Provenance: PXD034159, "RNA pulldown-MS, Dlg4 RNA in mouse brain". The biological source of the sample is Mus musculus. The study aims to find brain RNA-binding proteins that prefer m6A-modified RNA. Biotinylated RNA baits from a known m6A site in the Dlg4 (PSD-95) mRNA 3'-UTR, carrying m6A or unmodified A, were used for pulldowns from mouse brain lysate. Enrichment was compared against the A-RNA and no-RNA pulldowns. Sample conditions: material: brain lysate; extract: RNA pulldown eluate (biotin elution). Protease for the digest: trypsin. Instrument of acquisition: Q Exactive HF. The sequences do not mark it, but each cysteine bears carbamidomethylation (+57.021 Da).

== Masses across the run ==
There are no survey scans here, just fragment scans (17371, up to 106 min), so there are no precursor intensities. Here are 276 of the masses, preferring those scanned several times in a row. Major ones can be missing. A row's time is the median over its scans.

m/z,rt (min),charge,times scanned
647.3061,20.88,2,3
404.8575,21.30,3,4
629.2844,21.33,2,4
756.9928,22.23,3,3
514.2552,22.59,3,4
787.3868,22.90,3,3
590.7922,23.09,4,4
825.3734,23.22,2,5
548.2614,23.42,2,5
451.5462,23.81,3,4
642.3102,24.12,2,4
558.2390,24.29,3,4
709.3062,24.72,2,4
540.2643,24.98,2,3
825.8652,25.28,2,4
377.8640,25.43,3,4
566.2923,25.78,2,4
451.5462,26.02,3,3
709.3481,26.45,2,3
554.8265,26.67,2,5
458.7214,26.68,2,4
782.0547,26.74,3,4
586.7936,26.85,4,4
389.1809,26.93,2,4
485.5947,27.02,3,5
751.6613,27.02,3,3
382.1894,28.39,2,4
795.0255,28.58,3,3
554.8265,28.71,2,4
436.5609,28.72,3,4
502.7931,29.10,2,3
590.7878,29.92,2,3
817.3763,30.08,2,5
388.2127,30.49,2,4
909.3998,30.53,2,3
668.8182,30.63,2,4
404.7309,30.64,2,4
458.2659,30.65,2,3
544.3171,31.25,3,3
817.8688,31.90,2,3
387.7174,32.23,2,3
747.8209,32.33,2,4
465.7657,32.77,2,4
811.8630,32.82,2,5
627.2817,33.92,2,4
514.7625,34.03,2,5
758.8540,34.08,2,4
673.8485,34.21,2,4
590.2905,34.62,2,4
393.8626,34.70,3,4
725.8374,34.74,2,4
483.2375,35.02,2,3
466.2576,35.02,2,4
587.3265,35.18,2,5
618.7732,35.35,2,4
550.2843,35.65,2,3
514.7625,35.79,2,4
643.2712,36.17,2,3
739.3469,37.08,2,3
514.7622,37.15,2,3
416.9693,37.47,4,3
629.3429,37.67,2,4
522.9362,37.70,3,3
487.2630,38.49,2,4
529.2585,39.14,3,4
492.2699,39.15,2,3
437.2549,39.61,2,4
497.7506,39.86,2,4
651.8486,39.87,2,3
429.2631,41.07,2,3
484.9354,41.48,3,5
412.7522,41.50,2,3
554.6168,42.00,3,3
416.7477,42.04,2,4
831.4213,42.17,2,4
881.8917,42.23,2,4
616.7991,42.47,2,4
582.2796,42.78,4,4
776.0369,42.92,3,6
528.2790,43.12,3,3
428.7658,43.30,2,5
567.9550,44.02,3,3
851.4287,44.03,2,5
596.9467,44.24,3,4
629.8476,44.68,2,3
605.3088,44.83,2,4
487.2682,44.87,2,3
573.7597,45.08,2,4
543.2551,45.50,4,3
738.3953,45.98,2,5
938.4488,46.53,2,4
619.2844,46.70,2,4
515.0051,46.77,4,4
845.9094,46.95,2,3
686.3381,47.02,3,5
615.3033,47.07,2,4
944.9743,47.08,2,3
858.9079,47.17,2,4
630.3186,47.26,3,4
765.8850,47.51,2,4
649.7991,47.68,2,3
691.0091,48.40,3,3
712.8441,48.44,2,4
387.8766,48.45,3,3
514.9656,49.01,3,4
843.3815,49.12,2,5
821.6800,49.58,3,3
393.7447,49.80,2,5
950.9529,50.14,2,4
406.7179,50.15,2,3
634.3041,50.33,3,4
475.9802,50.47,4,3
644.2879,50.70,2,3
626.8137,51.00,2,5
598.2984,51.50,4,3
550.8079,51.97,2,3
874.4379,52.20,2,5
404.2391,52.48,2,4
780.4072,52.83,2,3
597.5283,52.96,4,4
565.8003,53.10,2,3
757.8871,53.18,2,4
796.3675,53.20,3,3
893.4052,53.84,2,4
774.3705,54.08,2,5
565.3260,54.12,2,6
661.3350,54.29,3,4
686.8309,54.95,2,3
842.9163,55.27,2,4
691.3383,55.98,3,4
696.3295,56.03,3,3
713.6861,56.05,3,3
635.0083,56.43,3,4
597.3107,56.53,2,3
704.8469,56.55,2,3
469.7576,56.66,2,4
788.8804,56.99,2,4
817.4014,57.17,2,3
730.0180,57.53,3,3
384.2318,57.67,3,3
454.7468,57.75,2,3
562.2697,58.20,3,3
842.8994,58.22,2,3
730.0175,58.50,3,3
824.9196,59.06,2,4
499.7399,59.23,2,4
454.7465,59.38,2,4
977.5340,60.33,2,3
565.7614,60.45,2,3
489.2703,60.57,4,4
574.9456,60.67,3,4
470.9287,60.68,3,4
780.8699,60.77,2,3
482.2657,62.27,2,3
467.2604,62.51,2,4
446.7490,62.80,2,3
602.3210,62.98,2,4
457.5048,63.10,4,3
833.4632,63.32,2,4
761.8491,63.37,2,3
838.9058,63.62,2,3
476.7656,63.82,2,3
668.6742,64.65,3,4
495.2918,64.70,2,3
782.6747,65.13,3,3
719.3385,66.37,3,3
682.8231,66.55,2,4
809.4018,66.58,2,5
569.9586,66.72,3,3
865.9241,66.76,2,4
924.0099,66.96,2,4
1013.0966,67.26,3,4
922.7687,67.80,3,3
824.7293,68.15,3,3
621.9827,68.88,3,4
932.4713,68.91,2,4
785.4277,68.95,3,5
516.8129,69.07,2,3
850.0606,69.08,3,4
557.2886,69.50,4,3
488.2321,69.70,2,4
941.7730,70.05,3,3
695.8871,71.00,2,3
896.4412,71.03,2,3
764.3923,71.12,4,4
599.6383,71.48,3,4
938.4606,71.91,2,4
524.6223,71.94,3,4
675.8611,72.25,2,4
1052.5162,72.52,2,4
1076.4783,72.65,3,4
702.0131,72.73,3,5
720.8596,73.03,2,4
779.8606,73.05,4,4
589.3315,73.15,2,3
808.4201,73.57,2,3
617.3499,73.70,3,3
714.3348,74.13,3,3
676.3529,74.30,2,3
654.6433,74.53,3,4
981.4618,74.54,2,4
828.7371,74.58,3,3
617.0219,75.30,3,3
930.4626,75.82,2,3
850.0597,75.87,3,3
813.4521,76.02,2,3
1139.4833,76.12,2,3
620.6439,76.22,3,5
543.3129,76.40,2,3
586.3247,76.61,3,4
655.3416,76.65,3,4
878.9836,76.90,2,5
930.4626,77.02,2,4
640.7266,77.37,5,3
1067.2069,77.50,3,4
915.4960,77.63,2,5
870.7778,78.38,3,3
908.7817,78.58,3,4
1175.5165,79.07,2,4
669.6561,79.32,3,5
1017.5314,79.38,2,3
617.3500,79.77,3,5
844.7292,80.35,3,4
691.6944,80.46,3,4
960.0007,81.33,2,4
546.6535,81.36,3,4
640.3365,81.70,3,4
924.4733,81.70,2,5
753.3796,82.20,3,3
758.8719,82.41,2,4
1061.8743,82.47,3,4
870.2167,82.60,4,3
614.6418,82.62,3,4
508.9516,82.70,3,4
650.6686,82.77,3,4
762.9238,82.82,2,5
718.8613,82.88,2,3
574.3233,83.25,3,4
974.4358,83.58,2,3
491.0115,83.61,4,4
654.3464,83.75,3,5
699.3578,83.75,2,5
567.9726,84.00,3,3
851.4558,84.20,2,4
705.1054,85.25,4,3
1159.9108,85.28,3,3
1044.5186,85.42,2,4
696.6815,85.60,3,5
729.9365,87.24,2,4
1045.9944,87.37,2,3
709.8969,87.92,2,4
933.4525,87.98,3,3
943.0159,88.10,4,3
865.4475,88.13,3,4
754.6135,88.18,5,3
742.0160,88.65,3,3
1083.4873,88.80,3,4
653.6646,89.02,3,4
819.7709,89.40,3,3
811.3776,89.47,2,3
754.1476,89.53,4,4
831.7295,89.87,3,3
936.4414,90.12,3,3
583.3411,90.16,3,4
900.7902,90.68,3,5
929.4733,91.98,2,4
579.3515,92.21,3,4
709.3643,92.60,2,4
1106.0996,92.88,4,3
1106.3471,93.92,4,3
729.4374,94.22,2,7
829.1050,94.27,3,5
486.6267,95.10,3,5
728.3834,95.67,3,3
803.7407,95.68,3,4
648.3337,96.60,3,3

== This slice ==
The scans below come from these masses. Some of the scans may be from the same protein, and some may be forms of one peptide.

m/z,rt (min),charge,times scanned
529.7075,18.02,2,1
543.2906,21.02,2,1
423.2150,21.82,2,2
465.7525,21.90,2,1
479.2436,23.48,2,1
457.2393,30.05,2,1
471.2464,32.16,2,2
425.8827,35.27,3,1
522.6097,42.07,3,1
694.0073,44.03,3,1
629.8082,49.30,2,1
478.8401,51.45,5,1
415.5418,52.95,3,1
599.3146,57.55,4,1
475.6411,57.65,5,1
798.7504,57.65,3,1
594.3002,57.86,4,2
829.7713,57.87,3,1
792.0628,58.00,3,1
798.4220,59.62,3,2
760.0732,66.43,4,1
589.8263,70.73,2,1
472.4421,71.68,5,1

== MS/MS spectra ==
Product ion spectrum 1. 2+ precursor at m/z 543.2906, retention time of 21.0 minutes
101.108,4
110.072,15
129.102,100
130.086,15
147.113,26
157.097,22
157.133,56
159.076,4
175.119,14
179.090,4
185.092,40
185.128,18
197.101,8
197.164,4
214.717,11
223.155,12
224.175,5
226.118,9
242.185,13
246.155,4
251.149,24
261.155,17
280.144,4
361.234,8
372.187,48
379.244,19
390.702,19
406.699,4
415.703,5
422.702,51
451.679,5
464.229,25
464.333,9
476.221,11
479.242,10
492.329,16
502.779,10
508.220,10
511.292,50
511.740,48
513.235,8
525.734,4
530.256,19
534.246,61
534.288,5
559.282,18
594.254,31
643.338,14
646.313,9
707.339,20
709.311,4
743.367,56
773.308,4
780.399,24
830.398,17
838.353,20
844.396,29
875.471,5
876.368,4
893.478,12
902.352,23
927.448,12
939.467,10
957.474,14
Explained peaks: 147.113: y1 | 261.155: y2 | 594.254: y5 | 707.339: y6 | 844.396: y7 | 422.702: y7^2+ | 957.474: y8 | 479.242: y8^2+ | 242.185: b2 | 379.244: b3 | 492.329: b4 | 939.467: b8 | 129.102: y1-H2O | 130.086: y1-NH3 | 372.187: y3-H2O | 530.256: y5-CH4SO | 643.338: y6-CH4SO | 780.399: y7-CH4SO | 390.702: y7-CH4SO^2+ | 893.478: y8-CH4SO | 224.175: b2-H2O | 361.234: b3-H2O | 875.471: b8-CH4SO | 101.108: a1 | 464.333: a4 | 511.292: prec-CH4SO^2+ | 534.288: prec-H2O^2+ | 110.072: imm. H
Proposed sequence: KLHIGM[+15.9949]ENK (firm, 99%)
Source protein: Unconventional myosin-Va (Myo5a, Q99104)
Another precursor seems to contribute: ASPSPSPSEAR [z=2] - 159.076: b2 | 175.119: y1 | 246.155: y2 | 559.282: y5 | 646.313: y6 | 743.367: y7 | 830.398: y8 | 927.448: y9

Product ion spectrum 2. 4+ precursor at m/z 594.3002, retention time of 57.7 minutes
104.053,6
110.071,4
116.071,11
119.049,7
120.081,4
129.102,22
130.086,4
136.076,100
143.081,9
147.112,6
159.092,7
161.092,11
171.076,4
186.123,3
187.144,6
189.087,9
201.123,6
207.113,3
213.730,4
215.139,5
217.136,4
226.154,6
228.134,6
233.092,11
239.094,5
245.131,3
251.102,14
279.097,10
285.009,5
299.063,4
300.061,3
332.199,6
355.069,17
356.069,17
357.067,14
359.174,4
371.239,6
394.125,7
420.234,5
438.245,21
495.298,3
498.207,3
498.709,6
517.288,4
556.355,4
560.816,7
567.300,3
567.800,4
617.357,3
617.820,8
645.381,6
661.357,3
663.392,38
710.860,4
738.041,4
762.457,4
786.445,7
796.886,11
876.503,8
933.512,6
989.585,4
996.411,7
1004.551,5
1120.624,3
Explained peaks: 147.112: y1 | 438.245: y4 | 663.392: y6 | 332.199: y6^2+ | 762.457: y7 | 876.503: y8 | 989.585: y9 | 495.298: y9^2+ | 1120.624: y10 | 560.816: y10^2+ | 617.357: y11^2+ | 279.097: b2 | 394.125: b3 | 129.102: y1-H2O | 130.086: y1-NH3 | 420.234: y4-H2O | 251.102: a2 | 187.144: internal-TL-CO | 215.139: internal-TL | 217.136: internal-LM-CO | 226.154: internal-PK | 228.134: internal-LN | 245.131: internal-LM | 359.174: internal-MLN | 517.288: internal-PKPGH | 104.053: imm. M | 110.071: imm. H | 136.076: imm. Y
Proposed sequence: YDDLKEEM[+15.9949]TLMLNVPKPGHK (firm, 99%)
Source protein: Unconventional myosin-Va (Myo5a, Q99104)

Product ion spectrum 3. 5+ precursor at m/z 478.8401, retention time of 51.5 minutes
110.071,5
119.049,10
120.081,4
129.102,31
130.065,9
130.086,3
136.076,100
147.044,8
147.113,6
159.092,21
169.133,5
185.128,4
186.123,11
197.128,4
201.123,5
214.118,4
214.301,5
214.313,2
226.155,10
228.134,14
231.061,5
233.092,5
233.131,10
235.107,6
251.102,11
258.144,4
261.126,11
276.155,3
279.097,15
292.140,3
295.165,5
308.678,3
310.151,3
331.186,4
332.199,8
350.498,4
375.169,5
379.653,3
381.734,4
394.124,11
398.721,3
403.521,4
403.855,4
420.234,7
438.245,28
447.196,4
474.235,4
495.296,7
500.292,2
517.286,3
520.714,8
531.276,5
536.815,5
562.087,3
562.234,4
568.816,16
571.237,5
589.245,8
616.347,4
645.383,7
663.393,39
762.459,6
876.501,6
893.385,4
Compared with scan 2, the neutral mass is about 15.99 Da heavier. The peaks in common include scan 2's b3, y1, y4, y6, y6^2+, y7, y8 and y9^2+. Moved by the same mass, divided by the ion's charge: scan 2's y10^2+ to 568.816.
Explained peaks: 147.113: y1 | 438.245: y4 | 663.393: y6 | 332.199: y6^2+ | 762.459: y7 | 381.734: y7^2+ | 876.501: y8 | 495.296: y9^2+ | 568.816: y10^2+ | 279.097: b2 | 394.124: b3 | 893.385: b7 | 447.196: b7^2+ | 520.714: b8^2+ | 571.237: b9^2+ | 129.102: y1-H2O | 130.086: y1-NH3 | 420.234: y4-H2O | 536.815: y10-CH4SO^2+ | 562.234: b9-H2O^2+ | 251.102: a2 | 169.133: internal-VP-CO | 186.123: internal-NV-CO | 197.128: internal-VP | 214.118: internal-NV | 226.155: internal-PK | 228.134: internal-LN | 231.061: internal-DD | 233.131: internal-LM[+15.9949]-CO | 258.144: internal-KE | 261.126: internal-LM[+15.9949] | 292.140: internal-PGH | 375.169: internal-M[+15.9949]LN | 474.235: internal-M[+15.9949]LNV | 517.286: internal-PKPGH | 110.071: imm. H | 136.076: imm. Y
Proposed sequence: YDDLKEEM[+15.9949]TLM[+15.9949]LNVPKPGHK (firm, 99%)
Source protein: Unconventional myosin-Va (Myo5a, Q99104)

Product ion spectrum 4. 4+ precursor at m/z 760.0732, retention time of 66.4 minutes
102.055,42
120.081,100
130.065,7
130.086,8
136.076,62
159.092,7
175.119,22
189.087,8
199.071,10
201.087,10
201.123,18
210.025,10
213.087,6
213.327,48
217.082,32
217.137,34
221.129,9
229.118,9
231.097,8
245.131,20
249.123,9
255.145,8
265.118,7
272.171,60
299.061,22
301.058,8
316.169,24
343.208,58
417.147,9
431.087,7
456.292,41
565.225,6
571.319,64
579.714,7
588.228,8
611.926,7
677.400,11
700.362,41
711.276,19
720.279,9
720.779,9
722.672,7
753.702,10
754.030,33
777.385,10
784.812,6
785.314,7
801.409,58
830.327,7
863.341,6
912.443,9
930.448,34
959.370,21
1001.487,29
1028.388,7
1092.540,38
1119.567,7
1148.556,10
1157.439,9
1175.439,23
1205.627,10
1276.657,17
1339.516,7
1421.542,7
Explained peaks: 175.119: y1 | 272.171: y2 | 343.208: y3 | 456.292: y4 | 571.319: y5 | 700.362: y6 | 801.409: y7 | 930.448: y8 | 1001.487: y9 | 1148.556: y10 | 217.082: b2 | 830.327: b8 | 959.370: b9 | 1175.439: b11 | 588.228: b11^2+ | 720.279: b13^2+ | 255.145: y2-NH3 | 912.443: y8-H2O | 199.071: b2-H2O | 1028.388: b10-H2O | 1157.439: b11-H2O | 579.714: b11-NH3^2+ | 1421.542: b13-H2O | 711.276: b13-H2O^2+ | 784.812: b14-H2O^2+ | 189.087: a2 | 201.087: internal-AE | 201.123: internal-DI-CO | 213.087: internal-ET-H2O | 221.129: internal-TF-CO | 229.118: internal-DI | 231.097: internal-ET | 249.123: internal-TF | 265.118: internal-YT | 102.055: imm. E | 120.081: imm. F | 136.076: imm. Y | 720.779: b13^2+ isotope | 785.314: b14-H2O^2+ isotope
Proposed sequence: TDSTHSSNESEYTFSSEFAETEDIAPR (firm, 99%)
Source protein: Unconventional myosin-Va (Myo5a, Q99104)

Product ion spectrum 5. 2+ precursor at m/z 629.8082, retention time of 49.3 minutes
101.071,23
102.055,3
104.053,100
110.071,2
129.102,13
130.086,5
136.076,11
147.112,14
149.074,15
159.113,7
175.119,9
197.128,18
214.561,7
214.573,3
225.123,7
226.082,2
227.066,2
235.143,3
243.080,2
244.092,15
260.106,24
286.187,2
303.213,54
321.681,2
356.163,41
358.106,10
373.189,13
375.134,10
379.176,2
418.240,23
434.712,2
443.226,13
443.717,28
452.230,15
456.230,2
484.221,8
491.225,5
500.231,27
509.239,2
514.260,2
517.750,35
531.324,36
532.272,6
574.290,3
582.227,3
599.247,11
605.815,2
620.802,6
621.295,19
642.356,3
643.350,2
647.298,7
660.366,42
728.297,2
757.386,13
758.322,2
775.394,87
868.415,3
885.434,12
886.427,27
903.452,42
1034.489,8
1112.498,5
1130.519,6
Explained peaks: 147.112: y1 | 303.213: y2 | 418.240: y3 | 531.324: y4 | 660.366: y5 | 775.394: y6 | 903.452: y7 | 452.230: y7^2+ | 1034.489: y8 | 517.750: y8^2+ | 574.290: y9^2+ | 225.123: b2 | 356.163: b3 | 484.221: b4 | 599.247: b5 | 728.297: b6 | 1112.498: b9 | 129.102: y1-H2O | 130.086: y1-NH3 | 286.187: y2-NH3 | 642.356: y5-H2O | 321.681: y5-H2O^2+ | 757.386: y6-H2O | 885.434: y7-H2O | 886.427: y7-NH3 | 443.226: y7-H2O^2+ | 443.717: y7-NH3^2+ | 509.239: y8-NH3^2+ | 582.227: b5-NH3 | 197.128: a2 | 456.230: a4 | 620.802: prec-H2O^2+ | 621.295: prec-NH3^2+ | 244.092: internal-QD | 260.106: internal-MQ | 373.189: internal-LMQ | 375.134: internal-MQD | 514.260: internal-ELDR | 101.071: imm. Q | 102.055: imm. E | 104.053: imm. M
Proposed sequence: [-17.0265]-QLMQDELDRK (firm, 99%)
Source protein: Unconventional myosin-Va (Myo5a, Q99104)

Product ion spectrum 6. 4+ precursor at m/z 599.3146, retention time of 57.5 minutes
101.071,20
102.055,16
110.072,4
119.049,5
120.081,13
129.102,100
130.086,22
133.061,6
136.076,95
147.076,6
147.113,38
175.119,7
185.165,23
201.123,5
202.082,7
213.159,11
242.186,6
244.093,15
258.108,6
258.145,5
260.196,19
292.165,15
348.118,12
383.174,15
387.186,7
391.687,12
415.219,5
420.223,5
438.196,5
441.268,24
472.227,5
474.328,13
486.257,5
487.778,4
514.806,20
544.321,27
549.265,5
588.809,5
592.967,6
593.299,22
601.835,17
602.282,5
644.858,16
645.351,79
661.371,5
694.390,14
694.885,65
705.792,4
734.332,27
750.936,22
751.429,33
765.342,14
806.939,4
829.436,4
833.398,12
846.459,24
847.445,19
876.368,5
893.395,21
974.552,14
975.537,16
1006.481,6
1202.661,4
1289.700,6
Explained peaks: 147.113: y1 | 260.196: y2 | 474.328: y4 | 846.459: y7 | 974.552: y8 | 487.778: y8^2+ | 544.321: y9^2+ | 1202.661: y10 | 601.835: y10^2+ | 1289.700: y11 | 645.351: y11^2+ | 694.885: y12^2+ | 751.429: y13^2+ | 292.165: b2 | 420.223: b3 | 549.265: b4 | 765.342: b6 | 383.174: b6^2+ | 893.395: b7 | 1006.481: b8 | 129.102: y1-H2O | 130.086: y1-NH3 | 242.186: y2-H2O | 829.436: y7-NH3 | 415.219: y7-NH3^2+ | 806.939: y14-NH3^2+ | 876.368: b7-NH3 | 438.196: b7-H2O^2+ | 185.165: internal-LV-CO | 213.159: internal-LV | 244.093: internal-DQ | 258.108: internal-QE | 258.145: internal-KE | 387.186: internal-KEE | 486.257: internal-N[+0.9840]LKE | 101.071: imm. Q | 102.055: imm. E | 136.076: imm. Y
Proposed sequence: YKQETDQLVSN[+0.9840]LKEENTLLK (good, 95%)
Source protein: Unconventional myosin-Va (Myo5a, Q99104)

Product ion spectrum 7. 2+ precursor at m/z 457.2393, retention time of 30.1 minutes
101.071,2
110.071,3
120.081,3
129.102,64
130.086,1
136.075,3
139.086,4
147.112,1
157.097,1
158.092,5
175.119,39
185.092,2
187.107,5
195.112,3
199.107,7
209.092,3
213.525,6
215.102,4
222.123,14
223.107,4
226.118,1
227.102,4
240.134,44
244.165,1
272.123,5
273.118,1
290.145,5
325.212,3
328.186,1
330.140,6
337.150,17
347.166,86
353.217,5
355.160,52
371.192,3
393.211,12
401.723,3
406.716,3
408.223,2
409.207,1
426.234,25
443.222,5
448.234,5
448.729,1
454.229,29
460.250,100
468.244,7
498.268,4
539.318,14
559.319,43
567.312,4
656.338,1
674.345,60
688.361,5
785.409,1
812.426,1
Explained peaks: 175.119: y1 | 290.145: y2 | 347.166: y3 | 460.250: y4 | 559.319: y5 | 674.345: y6 | 401.723: y7^2+ | 240.134: b2 | 355.160: b3 | 454.229: b4 | 567.312: b5 | 158.092: y1-NH3 | 273.118: y2-NH3 | 330.140: y3-NH3 | 443.222: y4-NH3 | 656.338: y6-H2O | 785.409: y7-NH3 | 393.211: y7-NH3^2+ | 222.123: b2-H2O | 223.107: b2-NH3 | 337.150: b3-H2O | 426.234: a4 | 539.318: a5 | 448.234: prec-H2O^2+ | 448.729: prec-NH3^2+ | 187.107: internal-DV-CO | 215.102: internal-DV | 328.186: internal-DVL | 101.071: imm. Q
Proposed sequence: [-17.0265]-QKDVLGDR (firm, 99%)
Source protein: Unconventional myosin-Va (Myo5a, Q99104)

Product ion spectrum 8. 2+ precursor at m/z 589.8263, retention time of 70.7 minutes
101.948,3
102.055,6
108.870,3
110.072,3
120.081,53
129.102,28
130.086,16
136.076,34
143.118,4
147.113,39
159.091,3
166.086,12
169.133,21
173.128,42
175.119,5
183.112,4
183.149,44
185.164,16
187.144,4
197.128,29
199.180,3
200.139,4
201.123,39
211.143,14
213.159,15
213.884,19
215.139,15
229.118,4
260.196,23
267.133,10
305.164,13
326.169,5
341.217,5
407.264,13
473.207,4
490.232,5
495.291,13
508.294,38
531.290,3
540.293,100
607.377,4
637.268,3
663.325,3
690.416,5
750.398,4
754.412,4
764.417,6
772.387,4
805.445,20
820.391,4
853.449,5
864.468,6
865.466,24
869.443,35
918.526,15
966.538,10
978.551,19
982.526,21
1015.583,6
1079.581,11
Explained peaks: 147.113: y1 | 260.196: y2 | 407.264: y3 | 607.377: y5 | 754.412: y6 | 869.443: y7 | 982.526: y8 | 1079.581: y9 | 540.293: y9^2+ | 197.128: b2 | 772.387: b7 | 129.102: y1-H2O | 130.086: y1-NH3 | 690.416: y6-CH4SO | 805.445: y7-CH4SO | 918.526: y8-CH4SO | 1015.583: y9-CH4SO | 508.294: y9-CH4SO^2+ | 531.290: y9-H2O^2+ | 169.133: a2 | 173.128: internal-SL-CO | 183.112: internal-SL-H2O | 183.149: internal-PL-CO | 201.123: internal-SL | 211.143: internal-PL | 229.118: internal-LD | 326.169: internal-PLD | 473.207: internal-PLDM[+15.9949] | 120.081: imm. F
Proposed sequence: VPLDM[+15.9949]SLFLK (firm, 99%)
Source protein: Unconventional myosin-Va (Myo5a, Q99104)

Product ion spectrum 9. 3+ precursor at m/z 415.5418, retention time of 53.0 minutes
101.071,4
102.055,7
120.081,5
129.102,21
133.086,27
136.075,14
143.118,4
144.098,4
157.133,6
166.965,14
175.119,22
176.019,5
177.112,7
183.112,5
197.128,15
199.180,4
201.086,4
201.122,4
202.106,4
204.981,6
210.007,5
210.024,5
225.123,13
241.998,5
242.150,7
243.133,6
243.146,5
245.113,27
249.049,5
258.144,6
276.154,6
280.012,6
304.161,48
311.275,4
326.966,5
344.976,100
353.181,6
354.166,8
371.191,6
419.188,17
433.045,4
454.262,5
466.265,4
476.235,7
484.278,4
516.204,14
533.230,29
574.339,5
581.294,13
Explained peaks: 175.119: y1 | 304.161: y2 | 419.188: y3 | 533.230: y4 | 242.150: b2 | 371.191: b3 | 484.278: b4 | 516.204: y4-NH3 | 225.123: b2-NH3 | 353.181: b3-H2O | 354.166: b3-NH3 | 466.265: b4-H2O | 581.294: b5-H2O | 101.071: a1 | 102.055: imm. E
Proposed sequence: QLELDLNDER (firm, 99%)
Source protein: Unconventional myosin-Va (Myo5a, Q99104)

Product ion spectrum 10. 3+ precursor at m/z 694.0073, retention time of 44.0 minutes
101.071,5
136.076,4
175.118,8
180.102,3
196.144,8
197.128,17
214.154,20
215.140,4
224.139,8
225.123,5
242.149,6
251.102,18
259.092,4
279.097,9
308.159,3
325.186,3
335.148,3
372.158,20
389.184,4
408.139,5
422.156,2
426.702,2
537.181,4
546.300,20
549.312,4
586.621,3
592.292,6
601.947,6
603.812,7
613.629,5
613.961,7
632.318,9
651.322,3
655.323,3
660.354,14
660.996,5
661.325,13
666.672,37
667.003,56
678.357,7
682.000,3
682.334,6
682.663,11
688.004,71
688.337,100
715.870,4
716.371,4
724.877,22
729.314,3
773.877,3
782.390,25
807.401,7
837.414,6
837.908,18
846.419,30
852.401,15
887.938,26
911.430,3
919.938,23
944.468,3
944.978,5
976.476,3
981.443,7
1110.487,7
Explained peaks: 175.118: y1 | 549.312: y4 | 678.357: y5 | 807.401: y6 | 546.300: y8^2+ | 603.812: y9^2+ | 660.354: y10^2+ | 724.877: y11^2+ | 782.390: y12^2+ | 846.419: y13^2+ | 919.938: y14^2+ | 613.629: y14^3+ | 976.476: y15^2+ | 651.322: y15^3+ | 242.149: b2 | 389.184: b3 | 661.325: y5-NH3 | 715.870: y11-H2O^2+ | 773.877: y12-NH3^2+ | 837.414: y13-H2O^2+ | 837.908: y13-NH3^2+ | 887.938: y14-CH4SO^2+ | 911.430: y14-NH3^2+ | 224.139: b2-H2O | 225.123: b2-NH3 | 325.186: b3-CH4SO | 372.158: b3-NH3 | 101.071: a1 | 214.154: a2 | 688.004: prec-H2O^3+ | 688.337: prec-NH3^3+ | 259.092: internal-EE | 613.961: y14^3+ isotope | 716.371: y11-H2O^2+ isotope
Proposed sequence: QLM[+15.9949]QDELDRKEEQVFR (firm, 99%)
Source protein: Unconventional myosin-Va (Myo5a, Q99104)

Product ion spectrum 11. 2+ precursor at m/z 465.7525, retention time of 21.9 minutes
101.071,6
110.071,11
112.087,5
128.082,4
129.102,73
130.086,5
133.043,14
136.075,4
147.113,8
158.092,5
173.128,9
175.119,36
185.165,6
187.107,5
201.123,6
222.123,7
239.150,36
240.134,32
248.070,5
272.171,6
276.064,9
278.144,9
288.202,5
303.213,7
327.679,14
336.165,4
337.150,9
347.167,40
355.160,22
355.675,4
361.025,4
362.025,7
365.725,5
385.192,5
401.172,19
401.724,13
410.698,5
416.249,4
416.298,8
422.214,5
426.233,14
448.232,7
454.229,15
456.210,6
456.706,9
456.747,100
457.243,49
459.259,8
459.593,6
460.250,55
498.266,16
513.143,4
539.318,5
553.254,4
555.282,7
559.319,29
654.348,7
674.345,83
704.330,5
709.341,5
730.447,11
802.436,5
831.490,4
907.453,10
Compared with scan 7, the neutral mass is about 17.03 Da heavier. The peaks in common include that scan's y1, y3, y4, y5, y6 and y7^2+.
Explained peaks: 175.119: y1 | 347.167: y3 | 460.250: y4 | 559.319: y5 | 674.345: y6 | 802.436: y7 | 401.724: y7^2+ | 158.092: y1-NH3 | 239.150: b2-H2O | 240.134: b2-NH3 | 355.160: b3-NH3 | 454.229: b4-NH3 | 101.071: a1 | 456.747: prec-H2O^2+ | 457.243: prec-NH3^2+ | 112.087: imm. R-NH3
Proposed sequence: QKDVLGDR (firm, 99%)
Source protein: Unconventional myosin-Va (Myo5a, Q99104)

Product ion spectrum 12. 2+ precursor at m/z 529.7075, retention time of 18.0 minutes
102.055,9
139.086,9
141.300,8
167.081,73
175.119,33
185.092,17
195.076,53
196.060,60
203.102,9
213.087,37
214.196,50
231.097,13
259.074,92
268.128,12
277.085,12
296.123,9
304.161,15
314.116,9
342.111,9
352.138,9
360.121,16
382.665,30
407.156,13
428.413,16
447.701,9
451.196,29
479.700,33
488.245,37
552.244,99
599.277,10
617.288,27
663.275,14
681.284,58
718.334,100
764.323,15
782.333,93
Explained peaks: 175.119: y1 | 304.161: y2 | 451.196: y3 | 552.244: y4 | 681.284: y5 | 782.333: y6 | 277.085: b2 | 488.245: y4-CH4SO | 617.288: y5-CH4SO | 663.275: y5-H2O | 718.334: y6-CH4SO | 764.323: y6-H2O | 382.665: y6-H2O^2+ | 213.087: b2-CH4SO | 259.074: b2-H2O | 360.121: b3-H2O | 102.055: a1 | 203.102: internal-TE-CO | 231.097: internal-TE
Proposed sequence: EM[+15.9949]TETM[+15.9949]ER (firm, 99%)
Source protein: Unconventional myosin-Va (Myo5a, Q99104)

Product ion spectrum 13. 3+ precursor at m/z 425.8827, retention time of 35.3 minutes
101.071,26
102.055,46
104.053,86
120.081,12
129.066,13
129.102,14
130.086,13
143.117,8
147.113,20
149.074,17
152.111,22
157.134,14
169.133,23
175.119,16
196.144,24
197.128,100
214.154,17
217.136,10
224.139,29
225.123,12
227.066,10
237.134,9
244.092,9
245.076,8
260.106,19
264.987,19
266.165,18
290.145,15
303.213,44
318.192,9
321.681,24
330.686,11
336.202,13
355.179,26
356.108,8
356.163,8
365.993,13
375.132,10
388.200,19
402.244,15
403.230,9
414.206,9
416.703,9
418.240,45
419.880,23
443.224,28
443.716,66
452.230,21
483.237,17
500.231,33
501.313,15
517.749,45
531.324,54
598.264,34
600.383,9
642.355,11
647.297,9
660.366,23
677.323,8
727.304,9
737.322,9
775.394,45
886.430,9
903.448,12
Relative to scan 5, the neutral mass is about 17.02 Da heavier. The peaks in common include scan 5's y2, y3, y4, y5, y6, y7, y7^2+ and y8^2+.
Explained peaks: 147.113: y1 | 303.213: y2 | 152.111: y2^2+ | 418.240: y3 | 531.324: y4 | 266.165: y4^2+ | 660.366: y5 | 330.686: y5^2+ | 775.394: y6 | 388.200: y6^2+ | 903.448: y7 | 452.230: y7^2+ | 517.749: y8^2+ | 129.102: y1-H2O | 130.086: y1-NH3 | 642.355: y5-H2O | 321.681: y5-H2O^2+ | 886.430: y7-NH3 | 443.224: y7-H2O^2+ | 443.716: y7-NH3^2+ | 224.139: b2-H2O | 225.123: b2-NH3 | 355.179: b3-H2O | 356.163: b3-NH3 | 483.237: b4-H2O | 598.264: b5-H2O | 727.304: b6-H2O | 101.071: a1 | 214.154: a2 | 419.880: prec-H2O^3+ | 227.066: internal-DE-H2O | 244.092: internal-QD | 245.076: internal-DE | 260.106: internal-MQ | 375.132: internal-MQD | 102.055: imm. E | 104.053: imm. M
Proposed sequence: QLMQDELDRK (firm, 99%)
Source protein: Unconventional myosin-Va (Myo5a, Q99104)
Another precursor seems to contribute: HVVPNEVVVQR [z=3] - 175.119: y1 | 237.134: b2 | 336.202: b3 | 402.244: y3 | 501.313: y4 | 600.383: y5

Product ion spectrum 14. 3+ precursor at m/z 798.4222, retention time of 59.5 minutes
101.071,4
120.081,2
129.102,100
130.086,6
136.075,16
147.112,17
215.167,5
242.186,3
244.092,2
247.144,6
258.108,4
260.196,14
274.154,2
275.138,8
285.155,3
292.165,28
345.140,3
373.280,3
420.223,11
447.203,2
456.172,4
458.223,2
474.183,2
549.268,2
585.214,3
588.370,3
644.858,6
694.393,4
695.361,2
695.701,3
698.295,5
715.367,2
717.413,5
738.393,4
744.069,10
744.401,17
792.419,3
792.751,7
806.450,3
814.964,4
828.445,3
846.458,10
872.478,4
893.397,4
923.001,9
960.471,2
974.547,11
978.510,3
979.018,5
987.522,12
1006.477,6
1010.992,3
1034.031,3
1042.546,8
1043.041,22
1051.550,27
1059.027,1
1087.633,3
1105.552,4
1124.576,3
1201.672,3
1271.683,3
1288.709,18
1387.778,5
Compared with scan 6, this peptide measures about 0.98 Da lighter. Recurring here: scan 6's b3, b4, b7, b8, y1, y2, y7 and y8. Moved by the same mass, divided by the ion's charge: scan 6's y10 to 1201.672, y11 to 1288.709, y11^2+ to 644.858, y12^2+ to 694.393.
Explained peaks: 147.112: y1 | 260.196: y2 | 373.280: y3 | 588.370: y5 | 717.413: y6 | 846.458: y7 | 974.547: y8 | 1087.633: y9 | 1201.672: y10 | 1288.709: y11 | 644.858: y11^2+ | 1387.778: y12 | 694.393: y12^2+ | 814.964: y14^2+ | 872.478: y15^2+ | 923.001: y16^2+ | 987.522: y17^2+ | 1051.550: y18^2+ | 744.069: y19^3+ | 292.165: b2 | 420.223: b3 | 549.268: b4 | 275.138: b4^2+ | 893.397: b7 | 447.203: b7^2+ | 1006.477: b8 | 1105.552: b9 | 960.471: b16^2+ | 1010.992: b17^2+ | 129.102: y1-H2O | 130.086: y1-NH3 | 242.186: y2-H2O | 828.445: y7-H2O | 1271.683: y11-NH3 | 806.450: y14-NH3^2+ | 978.510: y17-H2O^2+ | 1042.546: y18-H2O^2+ | 1043.041: y18-NH3^2+ | 274.154: b2-H2O | 1059.027: b18-NH3^2+ | 792.419: prec-H2O^3+ | 792.751: prec-NH3^3+ | 244.092: internal-DQ | 258.108: internal-QE | 345.140: internal-TDQ | 458.223: internal-TDQL | 474.183: internal-QETD | 101.071: imm. Q | 136.075: imm. Y | 744.401: y19^3+ isotope | 979.018: y17-H2O^2+ isotope
Proposed sequence: YKQETDQLVSNLKEENTLLK (firm, 99%)
Source protein: Unconventional myosin-Va (Myo5a, Q99104)

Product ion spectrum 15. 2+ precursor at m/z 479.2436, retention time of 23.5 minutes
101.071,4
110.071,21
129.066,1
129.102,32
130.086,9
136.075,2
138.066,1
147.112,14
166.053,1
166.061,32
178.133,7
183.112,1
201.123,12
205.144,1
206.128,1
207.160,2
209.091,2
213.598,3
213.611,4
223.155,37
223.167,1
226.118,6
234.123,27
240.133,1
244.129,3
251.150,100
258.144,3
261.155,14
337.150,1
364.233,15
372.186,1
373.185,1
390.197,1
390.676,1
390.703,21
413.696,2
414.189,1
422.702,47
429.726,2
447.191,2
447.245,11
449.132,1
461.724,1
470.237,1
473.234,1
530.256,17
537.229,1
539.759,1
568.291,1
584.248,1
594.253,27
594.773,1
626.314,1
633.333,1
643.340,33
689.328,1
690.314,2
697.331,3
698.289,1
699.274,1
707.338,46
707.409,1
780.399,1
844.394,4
Compared with scan 1, the neutral mass is about 128.09 Da lighter. Shared peaks include scan 1's y1, y2, y5, y6, y7 and y7^2+. Shifted by that mass: scan 1's b3 to 251.150 (b2 here), b4 to 364.233 (b3 here).
Explained peaks: 147.112: y1 | 261.155: y2 | 390.197: y3 | 537.229: y4 | 594.253: y5 | 707.338: y6 | 844.394: y7 | 422.702: y7^2+ | 251.150: b2 | 364.233: b3 | 568.291: b5 | 697.331: b6 | 129.102: y1-H2O | 130.086: y1-NH3 | 244.129: y2-NH3 | 372.186: y3-H2O | 473.234: y4-CH4SO | 530.256: y5-CH4SO | 643.340: y6-CH4SO | 689.328: y6-H2O | 690.314: y6-NH3 | 780.399: y7-CH4SO | 390.703: y7-CH4SO^2+ | 413.696: y7-H2O^2+ | 414.189: y7-NH3^2+ | 633.333: b6-CH4SO | 223.155: a2 | 447.245: prec-CH4SO^2+ | 470.237: prec-H2O^2+ | 447.191: internal-IGM[+15.9949]E | 110.071: imm. H
Proposed sequence: LHIGM[+15.9949]ENK (firm, 99%)
Source protein: Unconventional myosin-Va (Myo5a, Q99104)

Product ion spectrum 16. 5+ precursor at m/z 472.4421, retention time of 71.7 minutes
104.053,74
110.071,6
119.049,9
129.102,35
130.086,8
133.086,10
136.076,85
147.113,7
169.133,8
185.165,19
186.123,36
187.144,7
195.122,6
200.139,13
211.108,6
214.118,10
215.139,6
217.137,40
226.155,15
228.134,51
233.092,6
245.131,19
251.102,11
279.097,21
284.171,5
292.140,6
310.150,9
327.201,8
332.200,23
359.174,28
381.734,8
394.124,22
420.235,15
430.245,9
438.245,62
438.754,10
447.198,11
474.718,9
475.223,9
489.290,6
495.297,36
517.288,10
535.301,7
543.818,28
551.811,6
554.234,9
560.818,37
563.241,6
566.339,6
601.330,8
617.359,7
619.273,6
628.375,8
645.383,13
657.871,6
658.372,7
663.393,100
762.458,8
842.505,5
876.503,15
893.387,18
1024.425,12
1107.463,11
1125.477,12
Against scan 2, this peptide measures about 16.00 Da lighter. Recurring here: that scan's y4, y6, y6^2+, y7, y8, y9^2+, y10^2+ and y11^2+.
Explained peaks: 147.113: y1 | 284.171: y2 | 438.245: y4 | 566.339: y5 | 663.393: y6 | 332.200: y6^2+ | 762.458: y7 | 381.734: y7^2+ | 876.503: y8 | 438.754: y8^2+ | 495.297: y9^2+ | 560.818: y10^2+ | 617.359: y11^2+ | 279.097: b2 | 394.124: b3 | 893.387: b7 | 447.198: b7^2+ | 1024.425: b8 | 1125.477: b9 | 563.241: b9^2+ | 129.102: y1-H2O | 130.086: y1-NH3 | 420.235: y4-H2O | 430.245: y8-NH3^2+ | 1107.463: b9-H2O | 554.234: b9-H2O^2+ | 251.102: a2 | 186.123: internal-NV-CO | 187.144: internal-TL-CO | 200.139: internal-LN-CO | 214.118: internal-NV | 215.139: internal-TL | 217.137: internal-LM-CO | 226.155: internal-PK | 228.134: internal-LN | 245.131: internal-LM | 292.140: internal-PGH | 327.201: internal-LNV | 359.174: internal-MLN | 475.223: internal-EMTL | 517.288: internal-PKPGH | 104.053: imm. M | 110.071: imm. H | 136.076: imm. Y
Proposed sequence: YDDLKEEMTLMLNVPKPGHK (firm, 99%)
Source protein: Unconventional myosin-Va (Myo5a, Q99104)

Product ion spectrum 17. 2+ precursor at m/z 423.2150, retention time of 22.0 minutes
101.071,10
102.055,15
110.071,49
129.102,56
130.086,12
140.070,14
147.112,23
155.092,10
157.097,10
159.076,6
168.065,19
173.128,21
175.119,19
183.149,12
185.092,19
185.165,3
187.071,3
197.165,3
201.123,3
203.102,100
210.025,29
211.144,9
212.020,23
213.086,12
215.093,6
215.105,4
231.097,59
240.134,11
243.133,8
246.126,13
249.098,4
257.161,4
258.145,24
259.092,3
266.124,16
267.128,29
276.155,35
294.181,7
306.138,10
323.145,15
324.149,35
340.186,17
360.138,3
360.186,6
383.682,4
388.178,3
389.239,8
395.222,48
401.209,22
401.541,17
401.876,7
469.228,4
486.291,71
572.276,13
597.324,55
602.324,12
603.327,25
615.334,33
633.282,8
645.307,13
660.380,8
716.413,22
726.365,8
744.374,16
Explained peaks: 147.112: y1 | 276.155: y2 | 389.239: y3 | 486.291: y4 | 615.334: y5 | 744.374: y6 | 231.097: b2 | 360.138: b3 | 129.102: y1-H2O | 130.086: y1-NH3 | 258.145: y2-H2O | 597.324: y5-H2O | 726.365: y6-H2O | 213.086: b2-H2O | 203.102: a2 | 340.186: internal-EPI | 469.228: internal-EEPI | 102.055: imm. E
Proposed sequence: TEEPIEK (firm, 99%)
Source protein: Unconventional myosin-Va (Myo5a, Q99104)

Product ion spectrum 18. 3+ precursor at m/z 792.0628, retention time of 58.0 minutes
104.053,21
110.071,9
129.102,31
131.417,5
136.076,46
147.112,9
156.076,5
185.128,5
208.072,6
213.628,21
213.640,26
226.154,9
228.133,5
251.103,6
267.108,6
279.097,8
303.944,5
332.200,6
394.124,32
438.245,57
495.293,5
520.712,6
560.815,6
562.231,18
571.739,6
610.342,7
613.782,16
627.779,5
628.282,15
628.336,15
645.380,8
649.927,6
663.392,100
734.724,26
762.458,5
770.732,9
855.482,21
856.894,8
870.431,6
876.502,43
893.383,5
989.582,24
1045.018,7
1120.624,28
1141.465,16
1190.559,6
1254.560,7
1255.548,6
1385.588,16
The same neutral mass as scan 2, in a different charge state and at about the same time. Recurring here: that scan's y6, y6^2+, y7, y8, y9, y9^2+, y10 and y10^2+.
Explained peaks: 147.112: y1 | 438.245: y4 | 663.392: y6 | 332.200: y6^2+ | 762.458: y7 | 876.502: y8 | 989.582: y9 | 495.293: y9^2+ | 1120.624: y10 | 560.815: y10^2+ | 870.431: y15^2+ | 279.097: b2 | 394.124: b3 | 893.383: b7 | 520.712: b8^2+ | 1141.465: b9 | 1254.560: b10 | 627.779: b10^2+ | 1385.588: b11 | 129.102: y1-H2O | 562.231: b9-H2O^2+ | 1190.559: b10-CH4SO | 251.103: a2 | 770.732: prec-CH4SO^3+ | 226.154: internal-PK | 228.133: internal-LN | 104.053: imm. M | 110.071: imm. H | 136.076: imm. Y
Proposed sequence: YDDLKEEM[+15.9949]TLMLNVPKPGHK (firm, 99%)
Source protein: Unconventional myosin-Va (Myo5a, Q99104)

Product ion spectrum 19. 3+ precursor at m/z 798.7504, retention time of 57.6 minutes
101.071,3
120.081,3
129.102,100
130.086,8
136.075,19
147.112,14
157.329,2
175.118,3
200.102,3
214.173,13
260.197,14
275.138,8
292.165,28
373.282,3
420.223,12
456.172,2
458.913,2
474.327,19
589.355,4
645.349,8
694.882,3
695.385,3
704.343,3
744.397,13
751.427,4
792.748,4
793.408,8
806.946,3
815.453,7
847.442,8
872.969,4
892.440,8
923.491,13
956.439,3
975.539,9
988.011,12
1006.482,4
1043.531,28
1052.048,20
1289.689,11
The same neutral mass as scan 6, in a different charge state and at about the same time. A modification may sit on another residue here, which would move the fragments between the two sites. The peaks in common include that scan's b8, y1, y2, y4, y11, y11^2+, y12^2+ and y13^2+.
Explained peaks: 147.112: y1 | 260.197: y2 | 373.282: y3 | 474.327: y4 | 589.355: y5 | 847.442: y7 | 975.539: y8 | 1289.689: y11 | 645.349: y11^2+ | 694.882: y12^2+ | 751.427: y13^2+ | 815.453: y14^2+ | 872.969: y15^2+ | 923.491: y16^2+ | 988.011: y17^2+ | 1052.048: y18^2+ | 744.397: y19^3+ | 292.165: b2 | 420.223: b3 | 275.138: b4^2+ | 1006.482: b8 | 129.102: y1-H2O | 130.086: y1-NH3 | 806.946: y14-NH3^2+ | 1043.531: y18-NH3^2+ | 792.748: prec-H2O^3+ | 101.071: imm. Q | 136.075: imm. Y | 695.385: y12^2+ isotope
Proposed sequence: YKQETDQLVSNLKEEN[+0.9840]TLLK (firm, 99%)
Source protein: Unconventional myosin-Va (Myo5a, Q99104)

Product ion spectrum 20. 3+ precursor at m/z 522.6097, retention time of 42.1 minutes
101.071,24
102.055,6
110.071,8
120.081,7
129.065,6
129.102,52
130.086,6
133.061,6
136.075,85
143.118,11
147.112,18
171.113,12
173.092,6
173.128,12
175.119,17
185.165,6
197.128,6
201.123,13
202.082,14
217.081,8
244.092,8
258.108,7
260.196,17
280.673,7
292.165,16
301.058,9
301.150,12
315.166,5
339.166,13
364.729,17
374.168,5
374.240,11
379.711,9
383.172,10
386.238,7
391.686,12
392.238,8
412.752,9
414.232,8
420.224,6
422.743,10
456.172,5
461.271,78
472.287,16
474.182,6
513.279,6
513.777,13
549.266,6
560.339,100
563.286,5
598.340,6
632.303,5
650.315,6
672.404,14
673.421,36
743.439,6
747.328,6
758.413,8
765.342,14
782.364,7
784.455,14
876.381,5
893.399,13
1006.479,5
Against scan 14, this peptide measures about 827.44 Da lighter. Shared peaks include that scan's b2, b3, b4, b7, b8, y1 and y2. Shifted by that mass, divided by the ion's charge: scan 14's y10 to 374.240 (y3 here), y11 to 461.271 (y4 here), y12 to 560.339 (y5 here), y12^2+ to 280.673 (y5^2+ here).
Explained peaks: 147.112: y1 | 260.196: y2 | 374.240: y3 | 461.271: y4 | 560.339: y5 | 280.673: y5^2+ | 673.421: y6 | 292.165: b2 | 420.224: b3 | 549.266: b4 | 650.315: b5 | 765.342: b6 | 383.172: b6^2+ | 893.399: b7 | 1006.479: b8 | 129.102: y1-H2O | 130.086: y1-NH3 | 784.455: y7-NH3 | 392.238: y7-H2O^2+ | 632.303: b5-H2O | 747.328: b6-H2O | 374.168: b6-H2O^2+ | 202.082: internal-SN | 217.081: internal-TD | 244.092: internal-DQ | 258.108: internal-QE | 301.150: internal-VSN | 315.166: internal-SNL | 414.232: internal-LVSN | 474.182: internal-QETD | 101.071: imm. Q | 102.055: imm. E | 136.075: imm. Y
Proposed sequence: YKQETDQLVSNLK (firm, 99%)
Source protein: Unconventional myosin-Va (Myo5a, Q99104)

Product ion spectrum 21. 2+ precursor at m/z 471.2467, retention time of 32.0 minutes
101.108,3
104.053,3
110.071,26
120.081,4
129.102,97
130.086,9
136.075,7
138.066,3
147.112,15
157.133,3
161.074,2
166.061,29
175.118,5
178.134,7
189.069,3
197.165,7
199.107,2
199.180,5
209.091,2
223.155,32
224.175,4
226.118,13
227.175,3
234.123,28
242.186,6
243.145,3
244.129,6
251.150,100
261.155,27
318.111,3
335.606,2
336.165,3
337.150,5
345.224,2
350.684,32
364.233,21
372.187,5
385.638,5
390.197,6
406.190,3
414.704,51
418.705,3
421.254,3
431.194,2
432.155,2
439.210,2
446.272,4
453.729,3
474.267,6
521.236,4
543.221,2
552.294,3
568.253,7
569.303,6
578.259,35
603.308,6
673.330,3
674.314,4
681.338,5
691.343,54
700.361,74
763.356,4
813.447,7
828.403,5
Against scan 15, this peptide measures about 15.99 Da lighter. Recurring here: that scan's b2, b3, y1, y2 and y3. Moved by the same mass: scan 15's b5 to 552.294, b6 to 681.338, y4 to 521.236, y5 to 578.259, y6 to 691.343.
Explained peaks: 147.112: y1 | 261.155: y2 | 390.197: y3 | 521.236: y4 | 578.259: y5 | 691.343: y6 | 828.403: y7 | 414.704: y7^2+ | 251.150: b2 | 364.233: b3 | 421.254: b4 | 552.294: b5 | 681.338: b6 | 129.102: y1-H2O | 130.086: y1-NH3 | 243.145: y2-H2O | 244.129: y2-NH3 | 372.187: y3-H2O | 673.330: y6-H2O | 674.314: y6-NH3 | 406.190: y7-NH3^2+ | 223.155: a2 | 161.074: internal-GM-CO | 189.069: internal-GM | 318.111: internal-GME | 431.194: internal-IGME | 432.155: internal-GMEN | 439.210: internal-HIGM | 101.108: imm. K | 104.053: imm. M | 110.071: imm. H
Proposed sequence: LHIGMENK (firm, 99%)
Source protein: Unconventional myosin-Va (Myo5a, Q99104)
Another precursor seems to contribute: KLPEELGR [z=2] - 175.118: y1 | 242.186: b2 | 345.224: y3 | 474.267: y4 | 603.308: y5 | 700.361: y6 | 813.447: y7

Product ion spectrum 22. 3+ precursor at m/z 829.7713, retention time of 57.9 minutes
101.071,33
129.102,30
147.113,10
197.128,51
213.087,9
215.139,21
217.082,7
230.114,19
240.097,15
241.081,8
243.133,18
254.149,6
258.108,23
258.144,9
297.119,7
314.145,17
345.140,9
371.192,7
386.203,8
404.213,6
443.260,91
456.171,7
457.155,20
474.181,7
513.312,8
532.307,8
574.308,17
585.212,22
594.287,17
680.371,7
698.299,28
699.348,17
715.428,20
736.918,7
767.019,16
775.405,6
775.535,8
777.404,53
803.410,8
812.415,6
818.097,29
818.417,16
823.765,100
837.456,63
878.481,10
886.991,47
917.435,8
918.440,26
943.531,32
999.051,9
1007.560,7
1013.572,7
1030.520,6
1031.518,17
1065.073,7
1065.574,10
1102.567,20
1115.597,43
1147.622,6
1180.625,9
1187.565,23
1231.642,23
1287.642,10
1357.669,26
Explained peaks: 147.113: y1 | 404.213: y3 | 532.307: y4 | 1231.642: y10 | 680.371: y11^2+ | 736.918: y12^2+ | 837.456: y14^2+ | 886.991: y15^2+ | 943.531: y16^2+ | 1007.560: y17^2+ | 1065.073: y18^2+ | 1115.597: y19^2+ | 258.108: b2 | 474.181: b4 | 129.102: y1-H2O | 258.144: y2-H2O | 386.203: y3-H2O | 878.481: y15-NH3^2+ | 999.051: y17-NH3^2+ | 240.097: b2-H2O | 241.081: b2-NH3 | 456.171: b4-H2O | 457.155: b4-NH3 | 585.212: b5-NH3 | 698.299: b6-NH3 | 101.071: a1 | 230.114: a2 | 823.765: prec-H2O^3+ | 197.128: internal-TL-H2O | 215.139: internal-TL | 217.082: internal-TD | 345.140: internal-TDQ | 1065.574: y18^2+ isotope
Proposed sequence: QETDQLVSNLKEENTLLKQEK (firm, 99%)
Source protein: Unconventional myosin-Va (Myo5a, Q99104)
Another precursor seems to contribute: LEQGQAIDDLMPAQK [z=2] - 243.133: b2 | 371.192: b3 | 443.260: y4 | 917.435: y8 | 1030.520: y9

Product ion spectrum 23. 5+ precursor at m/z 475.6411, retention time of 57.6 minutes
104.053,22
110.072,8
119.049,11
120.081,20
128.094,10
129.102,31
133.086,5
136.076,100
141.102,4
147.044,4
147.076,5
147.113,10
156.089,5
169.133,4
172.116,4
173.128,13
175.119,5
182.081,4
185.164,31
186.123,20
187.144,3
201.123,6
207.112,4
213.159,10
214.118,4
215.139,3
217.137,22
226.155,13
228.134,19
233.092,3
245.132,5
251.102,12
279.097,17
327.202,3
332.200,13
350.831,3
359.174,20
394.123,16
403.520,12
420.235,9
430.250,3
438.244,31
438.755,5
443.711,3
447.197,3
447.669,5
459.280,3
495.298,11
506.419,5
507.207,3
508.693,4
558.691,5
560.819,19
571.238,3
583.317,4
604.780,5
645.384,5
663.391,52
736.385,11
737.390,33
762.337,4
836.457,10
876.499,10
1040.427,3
The same neutral mass as scan 18, at another charge and at about the same time. Shared peaks include that scan's b3, y1, y4, y6, y6^2+, y8, y9^2+ and y10^2+.
Explained peaks: 147.113: y1 | 438.244: y4 | 663.391: y6 | 332.200: y6^2+ | 876.499: y8 | 438.755: y8^2+ | 495.298: y9^2+ | 560.819: y10^2+ | 279.097: b2 | 394.123: b3 | 507.207: b4 | 447.197: b7^2+ | 1040.427: b8 | 571.238: b9^2+ | 129.102: y1-H2O | 420.235: y4-H2O | 251.102: a2 | 186.123: internal-NV-CO | 187.144: internal-TL-CO | 214.118: internal-NV | 215.139: internal-TL | 217.137: internal-LM-CO | 226.155: internal-PK | 228.134: internal-LN | 245.132: internal-LM | 327.202: internal-LNV | 359.174: internal-MLN | 104.053: imm. M | 110.072: imm. H | 136.076: imm. Y
Proposed sequence: YDDLKEEM[+15.9949]TLMLNVPKPGHK (firm, 98%)
Source protein: Unconventional myosin-Va (Myo5a, Q99104)

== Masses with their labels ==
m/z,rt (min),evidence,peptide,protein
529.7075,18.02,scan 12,EM[+15.9949]TETM[+15.9949]ER,Myo5a
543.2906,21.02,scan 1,KLHIGM[+15.9949]ENK,Myo5a
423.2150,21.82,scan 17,TEEPIEK,Myo5a
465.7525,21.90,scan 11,QKDVLGDR,Myo5a
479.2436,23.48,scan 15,LHIGM[+15.9949]ENK,Myo5a
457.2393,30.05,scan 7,[-17.0265]-QKDVLGDR,Myo5a
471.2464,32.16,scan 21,LHIGMENK,Myo5a
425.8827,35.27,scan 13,QLMQDELDRK,Myo5a
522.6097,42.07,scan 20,YKQETDQLVSNLK,Myo5a
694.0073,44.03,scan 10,QLM[+15.9949]QDELDRKEEQVFR,Myo5a
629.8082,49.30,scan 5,[-17.0265]-QLMQDELDRK,Myo5a
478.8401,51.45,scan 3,YDDLKEEM[+15.9949]TLM[+15.9949]LNVPKPGHK,Myo5a
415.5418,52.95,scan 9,QLELDLNDER,Myo5a
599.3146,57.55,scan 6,YKQETDQLVSN[+0.9840]LKEENTLLK,Myo5a
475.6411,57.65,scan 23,YDDLKEEM[+15.9949]TLMLNVPKPGHK,Myo5a
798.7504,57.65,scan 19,YKQETDQLVSNLKEEN[+0.9840]TLLK,Myo5a
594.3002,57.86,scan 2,YDDLKEEM[+15.9949]TLMLNVPKPGHK,Myo5a
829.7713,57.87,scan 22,QETDQLVSNLKEENTLLKQEK,Myo5a
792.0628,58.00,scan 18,YDDLKEEM[+15.9949]TLMLNVPKPGHK,Myo5a
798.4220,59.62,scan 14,YKQETDQLVSNLKEENTLLK,Myo5a
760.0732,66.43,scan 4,TDSTHSSNESEYTFSSEFAETEDIAPR,Myo5a
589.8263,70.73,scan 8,VPLDM[+15.9949]SLFLK,Myo5a
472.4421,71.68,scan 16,YDDLKEEMTLMLNVPKPGHK,Myo5a

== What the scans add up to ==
- Scans 1, 2, 3, 4, 5, 6, 7, 8, 9, 10, 11, 12, 13, 14, 15, 16, 17, 18, 19, 20, 21, 22 and 23: 14 peptides of Unconventional myosin-Va (Myo5a, Q99104). These scans cover residues 716-723, 920-928, 1016-1038, 1051-1058, 1066-1075, 1092-1111, 1113-1146, 1148-1157 and 1170-1185 of its 1853 residues.